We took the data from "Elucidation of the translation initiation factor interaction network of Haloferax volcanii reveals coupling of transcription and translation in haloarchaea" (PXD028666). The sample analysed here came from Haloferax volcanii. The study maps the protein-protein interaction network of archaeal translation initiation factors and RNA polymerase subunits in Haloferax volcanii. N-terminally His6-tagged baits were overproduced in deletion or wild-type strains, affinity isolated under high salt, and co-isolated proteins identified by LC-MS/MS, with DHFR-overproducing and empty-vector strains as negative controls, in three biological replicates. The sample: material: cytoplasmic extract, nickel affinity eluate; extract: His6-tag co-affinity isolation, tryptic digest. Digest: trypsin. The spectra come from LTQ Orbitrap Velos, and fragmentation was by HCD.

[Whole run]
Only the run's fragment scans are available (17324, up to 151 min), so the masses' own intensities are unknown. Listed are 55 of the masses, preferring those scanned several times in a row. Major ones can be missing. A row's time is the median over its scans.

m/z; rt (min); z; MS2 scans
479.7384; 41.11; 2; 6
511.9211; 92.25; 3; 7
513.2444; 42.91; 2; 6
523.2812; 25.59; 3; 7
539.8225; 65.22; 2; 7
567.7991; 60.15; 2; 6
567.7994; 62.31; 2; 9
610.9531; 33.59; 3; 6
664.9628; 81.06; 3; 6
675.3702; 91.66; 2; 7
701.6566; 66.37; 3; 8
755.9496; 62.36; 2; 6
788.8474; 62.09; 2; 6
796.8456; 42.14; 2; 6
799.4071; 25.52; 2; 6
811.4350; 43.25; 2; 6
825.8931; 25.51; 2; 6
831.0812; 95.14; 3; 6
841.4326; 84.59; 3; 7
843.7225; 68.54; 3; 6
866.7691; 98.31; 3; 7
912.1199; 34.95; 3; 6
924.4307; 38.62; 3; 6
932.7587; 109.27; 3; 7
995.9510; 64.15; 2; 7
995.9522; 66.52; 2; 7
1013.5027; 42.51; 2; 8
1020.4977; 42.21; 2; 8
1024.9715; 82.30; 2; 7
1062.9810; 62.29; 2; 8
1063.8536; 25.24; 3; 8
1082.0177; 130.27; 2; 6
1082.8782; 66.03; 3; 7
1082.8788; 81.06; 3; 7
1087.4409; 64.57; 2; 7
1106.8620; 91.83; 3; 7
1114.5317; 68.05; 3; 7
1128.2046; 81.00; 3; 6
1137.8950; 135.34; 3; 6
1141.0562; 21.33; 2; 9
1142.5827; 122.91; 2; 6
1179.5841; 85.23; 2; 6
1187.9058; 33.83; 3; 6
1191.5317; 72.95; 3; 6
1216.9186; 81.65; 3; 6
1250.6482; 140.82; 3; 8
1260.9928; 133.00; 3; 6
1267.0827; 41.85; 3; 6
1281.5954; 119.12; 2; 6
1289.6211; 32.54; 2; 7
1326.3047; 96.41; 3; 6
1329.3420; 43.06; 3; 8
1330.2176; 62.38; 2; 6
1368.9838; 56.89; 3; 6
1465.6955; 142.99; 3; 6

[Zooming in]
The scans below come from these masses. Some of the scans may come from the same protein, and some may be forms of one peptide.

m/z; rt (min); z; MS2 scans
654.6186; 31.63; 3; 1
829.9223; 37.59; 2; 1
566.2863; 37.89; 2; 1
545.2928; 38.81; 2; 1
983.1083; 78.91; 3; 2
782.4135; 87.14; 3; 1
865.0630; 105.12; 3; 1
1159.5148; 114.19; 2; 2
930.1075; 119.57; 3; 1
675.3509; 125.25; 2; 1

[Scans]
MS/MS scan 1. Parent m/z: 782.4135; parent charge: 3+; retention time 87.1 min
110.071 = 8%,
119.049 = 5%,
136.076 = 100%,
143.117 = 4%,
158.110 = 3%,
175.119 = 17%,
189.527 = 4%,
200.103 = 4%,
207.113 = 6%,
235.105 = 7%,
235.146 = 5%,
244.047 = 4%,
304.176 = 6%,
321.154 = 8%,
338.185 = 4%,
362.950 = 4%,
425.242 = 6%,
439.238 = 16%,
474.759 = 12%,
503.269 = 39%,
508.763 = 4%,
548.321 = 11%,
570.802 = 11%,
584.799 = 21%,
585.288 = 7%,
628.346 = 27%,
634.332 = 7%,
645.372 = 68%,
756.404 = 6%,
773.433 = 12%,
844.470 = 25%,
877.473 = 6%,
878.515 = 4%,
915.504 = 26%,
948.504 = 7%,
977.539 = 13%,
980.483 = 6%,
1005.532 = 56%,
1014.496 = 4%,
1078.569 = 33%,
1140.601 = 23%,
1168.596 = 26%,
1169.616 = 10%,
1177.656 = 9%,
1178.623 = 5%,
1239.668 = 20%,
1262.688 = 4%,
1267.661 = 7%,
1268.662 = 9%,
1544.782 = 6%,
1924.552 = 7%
Assigned peaks: 175.119 y(1) +R, 338.185 y(2) +Y, 548.321 y(4) +PL, 645.372 y(5) +P, 773.433 y(6) +Q, 844.470 y(7) +A, 915.504 y(8) +A, 1078.569 y(9) +Y, 877.473 b(7), 439.238 b(7)^2+, 948.504 b(8) +A, 474.759 b(8)^2+, 1005.532 b(9) +G, 503.269 b(9)^2+, 1168.596 b(10) +Y, 584.799 b(10)^2+, 1267.661 b(11) +V, 634.332 b(11)^2+, 321.154 y(2)-NH3, 628.346 y(5)-NH3, 756.404 y(6)-NH3, 977.539 a(9), 1140.601 a(10), 1239.668 a(11), 200.103 internal AQ, 110.071 imm H, 136.076 imm Y, 1268.662 b(11) 13C
Sequence: HMRPLIEAGYVYAAQPPLYR
Probability correct: 0.99

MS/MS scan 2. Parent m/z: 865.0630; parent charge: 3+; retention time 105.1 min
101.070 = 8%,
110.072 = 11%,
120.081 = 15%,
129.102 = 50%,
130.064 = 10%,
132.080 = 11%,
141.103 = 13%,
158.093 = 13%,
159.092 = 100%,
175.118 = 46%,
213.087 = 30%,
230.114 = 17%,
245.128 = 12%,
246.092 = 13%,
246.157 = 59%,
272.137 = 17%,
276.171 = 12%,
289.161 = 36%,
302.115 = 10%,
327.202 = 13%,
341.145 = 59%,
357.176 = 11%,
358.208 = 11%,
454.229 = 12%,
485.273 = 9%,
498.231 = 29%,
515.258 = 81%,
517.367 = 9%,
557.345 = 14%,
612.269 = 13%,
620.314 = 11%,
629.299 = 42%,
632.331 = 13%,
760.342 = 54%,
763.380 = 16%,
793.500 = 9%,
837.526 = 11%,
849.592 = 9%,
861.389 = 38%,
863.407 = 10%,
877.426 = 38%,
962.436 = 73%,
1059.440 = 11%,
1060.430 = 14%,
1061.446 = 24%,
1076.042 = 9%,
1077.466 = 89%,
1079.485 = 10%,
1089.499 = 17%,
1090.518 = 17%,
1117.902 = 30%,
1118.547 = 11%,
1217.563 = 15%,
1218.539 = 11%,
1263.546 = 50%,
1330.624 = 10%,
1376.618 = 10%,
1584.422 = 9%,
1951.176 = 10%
Assigned peaks: 175.118 y(1) +R, 289.161 y(2) +N, 515.258 y(4) +PE, 629.299 y(5) +N, 760.342 y(6) +M, 861.389 y(7) +T, 962.436 y(8) +T, 1077.466 y(9) +D, 1263.546 y(10) +W, 1376.618 y(11) +L, 276.171 b(2) +FK, 632.331 b(6), 763.380 b(7) +M, 877.426 b(8) +N, 1089.499 b(10) +PD, 1217.563 b(11) +Q, 158.093 y(1)-NH3, 272.137 y(2)-NH3, 498.231 y(4)-NH3, 612.269 y(5)-NH3, 1059.440 y(9)-H2O, 1060.430 y(9)-NH3, 1079.485 b(19)-H2O^2+, 213.087 internal PD, 246.092 internal MN, 302.115 internal WD, 341.145 internal PDQ, 357.176 internal DQL, 454.229 internal PDQL, 101.070 imm Q, 120.081 imm F, 159.092 imm W
Sequence: FKGLGEMNPDQLWDTTMNPENR
Probability correct: 0.98

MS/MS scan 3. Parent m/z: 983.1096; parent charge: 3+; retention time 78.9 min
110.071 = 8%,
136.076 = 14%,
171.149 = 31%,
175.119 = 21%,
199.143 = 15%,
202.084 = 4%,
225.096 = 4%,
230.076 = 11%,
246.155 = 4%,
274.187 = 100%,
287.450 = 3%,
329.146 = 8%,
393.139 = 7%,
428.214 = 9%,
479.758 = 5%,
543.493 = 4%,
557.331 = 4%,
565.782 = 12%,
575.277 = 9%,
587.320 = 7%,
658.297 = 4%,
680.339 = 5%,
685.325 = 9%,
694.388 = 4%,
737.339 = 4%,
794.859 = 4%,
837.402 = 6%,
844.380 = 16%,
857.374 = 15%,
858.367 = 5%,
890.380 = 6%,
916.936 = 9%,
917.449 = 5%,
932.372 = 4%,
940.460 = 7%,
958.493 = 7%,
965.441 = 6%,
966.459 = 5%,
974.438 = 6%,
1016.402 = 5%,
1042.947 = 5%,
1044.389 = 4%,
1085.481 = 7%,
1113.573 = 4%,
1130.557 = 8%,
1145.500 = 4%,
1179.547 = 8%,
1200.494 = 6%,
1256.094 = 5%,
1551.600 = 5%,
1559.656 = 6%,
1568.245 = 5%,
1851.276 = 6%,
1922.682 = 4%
Assigned peaks: 175.119 y(1) +R, 274.187 y(2) +V, 575.277 y(5) +GED, 958.493 y(8) +NLR, 479.758 y(8)^2+, 1130.557 y(10) +GD, 565.782 y(10)^2+, 737.339 y(13)^2+ +DLD, 794.859 y(14)^2+ +D, 916.936 y(16)^2+ +ML, 974.438 y(17)^2+ +D, 199.143 b(2) +VV, 428.214 b(4) +ND, 965.441 y(17)-H2O^2+, 171.149 a(2), 230.076 internal ND, 329.146 internal VND, 393.139 internal NDY, 110.071 imm H, 136.076 imm Y
Sequence: VVNDYANSHDMLDDLDGDNLRGEDVR
Probability correct: 0.90

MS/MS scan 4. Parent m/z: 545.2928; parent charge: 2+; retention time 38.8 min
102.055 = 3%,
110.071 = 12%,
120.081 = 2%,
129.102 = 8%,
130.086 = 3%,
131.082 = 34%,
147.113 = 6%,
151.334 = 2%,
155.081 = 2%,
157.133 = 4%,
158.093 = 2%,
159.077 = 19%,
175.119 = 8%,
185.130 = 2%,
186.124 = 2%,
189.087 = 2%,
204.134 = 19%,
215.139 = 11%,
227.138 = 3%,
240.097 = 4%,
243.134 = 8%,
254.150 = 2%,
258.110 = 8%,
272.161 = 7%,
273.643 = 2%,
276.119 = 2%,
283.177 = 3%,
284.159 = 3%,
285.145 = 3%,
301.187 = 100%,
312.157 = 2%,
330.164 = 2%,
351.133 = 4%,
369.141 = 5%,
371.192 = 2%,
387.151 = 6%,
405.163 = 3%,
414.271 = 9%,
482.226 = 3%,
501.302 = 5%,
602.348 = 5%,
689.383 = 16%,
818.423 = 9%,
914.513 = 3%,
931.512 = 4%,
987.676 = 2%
Assigned peaks: 147.113 y(1) +K, 204.134 y(2) +G, 301.187 y(3) +P, 414.271 y(4) +L, 501.302 y(5) +S, 602.348 y(6) +T, 689.383 y(7) +S, 818.423 y(8) +E, 931.512 y(9) +L, 159.077 b(2) +SA, 272.161 b(3) +L, 129.102 y(1)-H2O, 130.086 y(1)-NH3, 186.124 y(2)-H2O, 283.177 y(3)-H2O, 284.159 y(3)-NH3, 254.150 b(3)-H2O, 131.082 a(2), 155.081 internal PG, 157.133 internal AL-CO, 185.130 internal AL, 189.087 internal ST, 215.139 internal LE-CO, 243.134 internal LE, 258.110 internal STS-H2O, 276.119 internal STS, 312.157 internal LES-H2O, 330.164 internal LES, 405.163 internal ESTS, 102.055 imm E
Sequence: SALESTSLPGK
Probability correct: 0.99

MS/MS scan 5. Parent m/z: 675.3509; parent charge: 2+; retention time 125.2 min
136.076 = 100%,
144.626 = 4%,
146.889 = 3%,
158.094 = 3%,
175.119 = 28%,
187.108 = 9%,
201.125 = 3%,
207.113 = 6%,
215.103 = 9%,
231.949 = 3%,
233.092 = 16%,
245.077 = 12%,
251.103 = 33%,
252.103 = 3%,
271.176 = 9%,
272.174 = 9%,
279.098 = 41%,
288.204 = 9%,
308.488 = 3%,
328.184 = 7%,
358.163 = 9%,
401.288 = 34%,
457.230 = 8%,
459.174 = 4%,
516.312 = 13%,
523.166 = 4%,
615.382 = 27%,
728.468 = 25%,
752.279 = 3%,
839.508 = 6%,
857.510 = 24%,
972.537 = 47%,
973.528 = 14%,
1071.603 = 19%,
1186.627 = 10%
Assigned peaks: 175.119 y(1) +R, 288.204 y(2) +L, 401.288 y(3) +I, 516.312 y(4) +D, 615.382 y(5) +V, 728.468 y(6) +I, 857.510 y(7) +E, 972.537 y(8) +D, 1071.603 y(9) +V, 1186.627 y(10) +D, 279.098 b(2) +YD, 158.094 y(1)-NH3, 271.176 y(2)-NH3, 839.508 y(7)-H2O, 251.103 a(2), 187.108 internal DV-CO, 215.103 internal DV, 245.077 internal DE, 328.184 internal IVD, 358.163 internal DEI, 457.230 internal VDEI, 459.174 internal DVDE, 136.076 imm Y
Sequence: YDVDEIVDILR
Probability correct: 0.99

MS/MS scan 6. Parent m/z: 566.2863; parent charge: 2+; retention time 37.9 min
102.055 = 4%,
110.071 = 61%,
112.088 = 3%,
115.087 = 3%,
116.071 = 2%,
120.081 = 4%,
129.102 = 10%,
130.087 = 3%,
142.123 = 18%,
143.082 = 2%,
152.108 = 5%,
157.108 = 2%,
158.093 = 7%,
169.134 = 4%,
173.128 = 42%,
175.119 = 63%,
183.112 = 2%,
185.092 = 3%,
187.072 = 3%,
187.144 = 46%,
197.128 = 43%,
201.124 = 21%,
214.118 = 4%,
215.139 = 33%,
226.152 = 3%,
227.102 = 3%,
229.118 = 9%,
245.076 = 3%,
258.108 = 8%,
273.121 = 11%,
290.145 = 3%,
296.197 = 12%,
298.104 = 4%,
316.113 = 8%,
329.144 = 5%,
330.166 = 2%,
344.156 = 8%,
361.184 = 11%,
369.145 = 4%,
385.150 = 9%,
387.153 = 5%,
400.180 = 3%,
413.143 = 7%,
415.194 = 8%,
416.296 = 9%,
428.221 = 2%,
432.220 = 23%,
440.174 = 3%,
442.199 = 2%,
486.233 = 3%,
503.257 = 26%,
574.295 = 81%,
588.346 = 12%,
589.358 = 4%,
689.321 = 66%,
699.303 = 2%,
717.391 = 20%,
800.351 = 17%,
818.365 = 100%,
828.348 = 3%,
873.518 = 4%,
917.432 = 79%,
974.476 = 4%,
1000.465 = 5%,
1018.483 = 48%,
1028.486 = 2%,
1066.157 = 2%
Assigned peaks: 175.119 y(1) +R, 290.145 y(2) +D, 361.184 y(3) +A, 432.220 y(4) +A, 503.257 y(5) +A, 574.295 y(6) +A, 689.321 y(7) +D, 818.365 y(8) +E, 917.432 y(9) +V, 1018.483 y(10) +T, 215.139 b(2) +IT, 157.108 y(1)-H2O, 158.093 y(1)-NH3, 273.121 y(2)-NH3, 344.156 y(3)-NH3, 415.194 y(4)-NH3, 486.233 y(5)-NH3, 800.351 y(8)-H2O, 1000.465 y(10)-H2O, 197.128 b(2)-H2O, 296.197 b(3)-H2O, 187.144 a(2), 115.087 internal AA-CO, 143.082 internal AA, 173.128 internal TV-CO, 183.112 internal TV-H2O, 187.072 internal DA, 201.124 internal TV, 214.118 internal AAA, 229.118 internal VE, 245.076 internal ED, 258.108 internal DAA, 298.104 internal EDA-H2O, 316.113 internal EDA, 329.144 internal DAAA, 330.166 internal TVE, 387.153 internal EDAA, 102.055 imm E, 112.088 imm R-NH3
Sequence: ITVEDAAAADR
Probability correct: 0.99

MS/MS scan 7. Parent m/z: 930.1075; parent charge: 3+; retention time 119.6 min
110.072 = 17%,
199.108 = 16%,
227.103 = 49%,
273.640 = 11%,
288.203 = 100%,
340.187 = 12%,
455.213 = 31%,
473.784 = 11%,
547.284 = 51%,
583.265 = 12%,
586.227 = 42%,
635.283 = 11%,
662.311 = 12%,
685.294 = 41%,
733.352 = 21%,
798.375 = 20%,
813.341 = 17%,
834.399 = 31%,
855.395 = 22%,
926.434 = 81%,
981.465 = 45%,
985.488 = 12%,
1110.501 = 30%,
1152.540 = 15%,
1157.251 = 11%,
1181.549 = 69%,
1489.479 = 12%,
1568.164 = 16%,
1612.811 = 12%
Assigned peaks: 288.203 y(2) +LR, 547.284 y(5) +SGD, 662.311 y(6) +D, 733.352 y(7) +A, 834.399 y(8) +T, 981.465 y(9) +F, 1110.501 y(10) +E, 1181.549 y(11) +A, 586.227 b(5), 685.294 b(6) +V, 798.375 b(7) +I, 855.395 b(8) +G, 926.434 b(9) +A, 1152.540 b(11) +PE, 199.108 internal PE-CO, 227.103 internal PE, 340.187 internal PEL, 455.213 internal PELD, 110.072 imm H
Sequence: GFHEDVIGAPELDQVAEFTADSGDLR
Probability correct: 0.99

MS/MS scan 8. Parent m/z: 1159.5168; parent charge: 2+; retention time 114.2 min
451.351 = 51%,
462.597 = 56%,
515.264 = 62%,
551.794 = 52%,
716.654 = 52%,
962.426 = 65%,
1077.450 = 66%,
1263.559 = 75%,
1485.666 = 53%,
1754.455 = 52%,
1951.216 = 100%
Relative to scan 2, the neutral mass is about 275.15 Da lighter. The peaks in common include scan 2's y(4), y(8), y(9) and y(10).
Assigned peaks: 515.264 y(4), 962.426 y(8), 1077.450 y(9) +D, 1263.559 y(10) +W
Sequence: GLGEMNPDQLWDTTMNPENR
Probability correct: 0.60

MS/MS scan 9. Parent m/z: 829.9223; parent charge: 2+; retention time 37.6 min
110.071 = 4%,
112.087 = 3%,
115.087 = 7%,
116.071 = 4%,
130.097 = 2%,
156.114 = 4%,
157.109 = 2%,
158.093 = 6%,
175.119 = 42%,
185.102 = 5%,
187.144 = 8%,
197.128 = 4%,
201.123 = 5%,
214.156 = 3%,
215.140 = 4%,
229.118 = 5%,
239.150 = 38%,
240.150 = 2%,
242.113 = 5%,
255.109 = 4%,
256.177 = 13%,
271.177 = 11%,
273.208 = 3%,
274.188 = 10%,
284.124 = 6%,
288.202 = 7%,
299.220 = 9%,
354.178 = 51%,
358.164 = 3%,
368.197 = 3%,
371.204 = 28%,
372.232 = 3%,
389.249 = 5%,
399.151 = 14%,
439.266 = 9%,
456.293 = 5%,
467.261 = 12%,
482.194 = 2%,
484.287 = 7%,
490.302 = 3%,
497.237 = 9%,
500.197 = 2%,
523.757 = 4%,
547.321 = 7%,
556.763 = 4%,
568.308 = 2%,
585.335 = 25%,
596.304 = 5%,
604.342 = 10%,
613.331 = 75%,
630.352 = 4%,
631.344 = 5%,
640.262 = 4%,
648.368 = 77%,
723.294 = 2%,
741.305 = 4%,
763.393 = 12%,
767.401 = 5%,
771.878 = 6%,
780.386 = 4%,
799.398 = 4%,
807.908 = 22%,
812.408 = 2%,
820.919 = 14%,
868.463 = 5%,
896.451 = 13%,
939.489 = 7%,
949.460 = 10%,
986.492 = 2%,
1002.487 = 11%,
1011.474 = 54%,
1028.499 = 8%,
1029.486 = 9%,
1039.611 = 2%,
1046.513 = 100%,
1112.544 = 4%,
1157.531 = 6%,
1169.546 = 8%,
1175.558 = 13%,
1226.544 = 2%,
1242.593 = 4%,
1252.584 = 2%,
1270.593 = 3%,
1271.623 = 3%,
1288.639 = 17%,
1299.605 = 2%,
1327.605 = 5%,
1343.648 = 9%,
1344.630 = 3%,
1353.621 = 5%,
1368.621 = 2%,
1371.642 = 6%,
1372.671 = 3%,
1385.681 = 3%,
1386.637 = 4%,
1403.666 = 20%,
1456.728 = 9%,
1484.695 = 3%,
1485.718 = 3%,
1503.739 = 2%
Assigned peaks: 175.119 y(1) +R, 288.202 y(2) +I, 389.249 y(3) +T, 490.302 y(4) +T, 547.321 y(5) +G, 648.368 y(6) +T, 763.393 y(7) +D, 949.460 y(9) +GE, 1046.513 y(10) +P, 523.757 y(10)^2+, 1175.558 y(11) +E, 1288.639 y(12) +L, 1403.666 y(13) +D, 780.386 y(14)^2+ +R, 256.177 b(2) +VR, 371.204 b(3) +D, 484.287 b(4) +L, 613.331 b(5) +E, 767.401 b(7) +PG, 896.451 b(8) +E, 1011.474 b(9) +D, 556.763 b(10)^2+ +T, 1169.546 b(11) +G, 1270.593 b(12) +T, 1371.642 b(13) +T, 157.109 y(1)-H2O, 158.093 y(1)-NH3, 271.177 y(2)-NH3, 630.352 y(6)-H2O, 631.344 y(6)-NH3, 1028.499 y(10)-H2O, 1029.486 y(10)-NH3, 1271.623 y(12)-NH3, 1386.637 y(13)-NH3, 771.878 y(14)-NH3^2+, 239.150 b(2)-NH3, 354.178 b(3)-NH3, 467.261 b(4)-NH3, 596.304 b(5)-NH3, 497.237 b(9)-H2O^2+, 1252.584 b(12)-H2O, 1353.621 b(13)-H2O, 456.293 a(4), 585.335 a(5), 1242.593 a(12), 1343.648 a(13), 820.919 p-H2O^2+, 187.144 internal TI-CO, 197.128 internal TI-H2O, 201.123 internal DL-CO, 215.140 internal TI, 229.118 internal DL, 284.124 internal EPG, 358.164 internal DLE, 399.151 internal PGED, 500.197 internal PGEDT, 112.087 imm R-NH3
Sequence: VRDLEPGEDTGTTIR
Probability correct: 0.99

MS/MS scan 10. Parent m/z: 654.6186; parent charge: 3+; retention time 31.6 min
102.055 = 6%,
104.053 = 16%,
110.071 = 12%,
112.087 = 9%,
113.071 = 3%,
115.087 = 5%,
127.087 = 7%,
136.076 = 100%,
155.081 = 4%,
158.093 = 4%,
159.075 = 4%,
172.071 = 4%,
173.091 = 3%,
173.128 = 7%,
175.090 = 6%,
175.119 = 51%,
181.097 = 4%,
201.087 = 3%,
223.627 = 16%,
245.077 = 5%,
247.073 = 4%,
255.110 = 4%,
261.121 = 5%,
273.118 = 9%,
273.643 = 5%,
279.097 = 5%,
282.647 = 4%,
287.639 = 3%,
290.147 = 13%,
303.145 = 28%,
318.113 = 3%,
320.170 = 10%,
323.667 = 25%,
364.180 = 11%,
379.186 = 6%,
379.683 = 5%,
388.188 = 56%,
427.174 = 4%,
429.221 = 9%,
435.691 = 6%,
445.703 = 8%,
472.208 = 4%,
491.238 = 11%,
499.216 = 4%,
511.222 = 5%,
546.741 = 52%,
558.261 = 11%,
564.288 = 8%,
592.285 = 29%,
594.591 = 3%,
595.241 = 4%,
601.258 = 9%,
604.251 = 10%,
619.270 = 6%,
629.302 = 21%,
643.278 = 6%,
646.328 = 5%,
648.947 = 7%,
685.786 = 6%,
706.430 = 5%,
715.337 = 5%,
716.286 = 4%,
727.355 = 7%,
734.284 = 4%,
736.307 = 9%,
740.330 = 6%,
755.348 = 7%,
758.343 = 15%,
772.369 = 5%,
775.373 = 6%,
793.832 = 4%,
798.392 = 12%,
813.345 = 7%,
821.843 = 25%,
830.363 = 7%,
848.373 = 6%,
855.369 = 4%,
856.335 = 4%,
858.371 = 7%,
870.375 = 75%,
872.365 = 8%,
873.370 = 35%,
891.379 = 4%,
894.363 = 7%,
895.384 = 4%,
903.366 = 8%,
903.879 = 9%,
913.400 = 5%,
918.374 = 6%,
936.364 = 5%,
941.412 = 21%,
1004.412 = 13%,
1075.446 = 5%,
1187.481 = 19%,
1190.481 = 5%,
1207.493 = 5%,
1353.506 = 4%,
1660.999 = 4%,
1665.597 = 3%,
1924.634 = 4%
Assigned peaks: 175.119 y(1) +R, 290.147 y(2) +D, 223.627 y(3)^2+ +R, 646.328 y(5) +AE, 323.667 y(5)^2+, 775.373 y(6) +E, 388.188 y(6)^2+, 445.703 y(7)^2+ +D, 511.222 y(8)^2+ +M, 546.741 y(9)^2+ +A, 1207.493 y(10) +D, 604.251 y(10)^2+, 685.786 y(11)^2+ +Y, 736.307 y(12)^2+ +T, 821.843 y(14)^2+ +GN, 320.170 b(2) +YR, 491.238 b(4) +GN, 592.285 b(5) +T, 755.348 b(6) +Y, 870.375 b(7) +D, 435.691 b(7)^2+, 941.412 b(8) +A, 1187.481 b(10) +MD, 894.363 b(15)^2+, 158.093 y(1)-NH3, 273.118 y(2)-NH3, 429.221 y(3)-NH3, 558.261 y(4)-NH3, 629.302 y(5)-NH3, 758.343 y(6)-NH3, 379.186 y(6)-H2O^2+, 873.370 y(7)-NH3, 1004.412 y(8)-NH3, 1075.446 y(9)-NH3, 1190.481 y(10)-NH3, 891.379 y(15)-NH3^2+, 303.145 b(2)-NH3, 287.639 b(5)-H2O^2+, 427.174 b(7)-NH3^2+, 564.288 a(5), 727.355 a(6), 648.947 p-NH3^3+, 172.071 internal GN, 173.091 internal EA-CO, 201.087 internal EA, 245.077 internal DE, 247.073 internal MD, 279.097 internal YD, 318.113 internal DAM, 102.055 imm E, 104.053 imm M, 112.087 imm R-NH3, 136.076 imm Y
Sequence: YRGNTYDAMDEAERDR
Probability correct: 0.99

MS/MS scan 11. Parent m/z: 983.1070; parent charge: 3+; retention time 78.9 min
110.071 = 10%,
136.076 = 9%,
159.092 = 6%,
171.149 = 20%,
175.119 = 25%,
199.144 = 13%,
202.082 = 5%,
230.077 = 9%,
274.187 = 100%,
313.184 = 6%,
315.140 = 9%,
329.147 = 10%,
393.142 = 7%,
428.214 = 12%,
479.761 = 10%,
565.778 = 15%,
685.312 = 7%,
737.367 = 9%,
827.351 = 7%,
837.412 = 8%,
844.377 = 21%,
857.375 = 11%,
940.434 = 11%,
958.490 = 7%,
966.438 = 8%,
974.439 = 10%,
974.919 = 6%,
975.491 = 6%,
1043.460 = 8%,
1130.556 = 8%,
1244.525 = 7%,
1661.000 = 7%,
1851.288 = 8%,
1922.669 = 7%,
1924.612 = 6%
Same precursor as scan 3 and at about the same time. The peaks in common include that scan's b(2), b(4), y(1), y(2), y(8)^2+, y(10), y(10)^2+ and y(17)^2+.
Assigned peaks: 175.119 y(1) +R, 274.187 y(2) +V, 479.761 y(8)^2+, 1130.556 y(10) +GD, 565.778 y(10)^2+, 974.439 y(17)^2+, 199.144 b(2) +VV, 313.184 b(3) +N, 428.214 b(4) +D, 171.149 a(2), 202.082 internal NS, 230.077 internal ND, 329.147 internal VND, 393.142 internal NDY, 110.071 imm H, 136.076 imm Y
Sequence: VVNDYANSHDMLDDLDGDNLRGEDVR
Probability correct: 0.90

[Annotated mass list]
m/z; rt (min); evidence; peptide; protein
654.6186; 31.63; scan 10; YRGNTYDAMDEAERDR; gyrB
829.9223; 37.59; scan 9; VRDLEPGEDTGTTIR; gyrB
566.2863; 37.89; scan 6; ITVEDAAAADR; gyrB
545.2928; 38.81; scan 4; SALESTSLPGK; gyrB
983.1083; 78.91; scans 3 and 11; VVNDYANSHDMLDDLDGDNLRGEDVR; a variant or close relative of gyrB
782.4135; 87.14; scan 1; HMRPLIEAGYVYAAQPPLYR; gyrB
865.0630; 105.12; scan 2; FKGLGEMNPDQLWDTTMNPENR; gyrB
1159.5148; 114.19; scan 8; GLGEMNPDQLWDTTMNPENR (uncertain); gyrB, if the peptide is right
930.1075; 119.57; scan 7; GFHEDVIGAPELDQVAEFTADSGDLR; ORC1-type DNA replication protein (A0A8T5BZN1)
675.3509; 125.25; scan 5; YDVDEIVDILR; ORC1-type DNA replication protein (A0A8T5BZN1)

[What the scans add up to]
- Scans 1, 2, 3, 4, 6, 9, 10 and 11: 7 peptides of DNA gyrase subunit B (gyrB, D4GZ01) or of its close relatives. Scan 8 may belong here too.
- Scans 5 and 7: 2 peptides of ORC1-type DNA replication protein (JK351_05590, A0A8T5BZN1). These scans cover residues 209-219 and 225-250 of its 374 residues.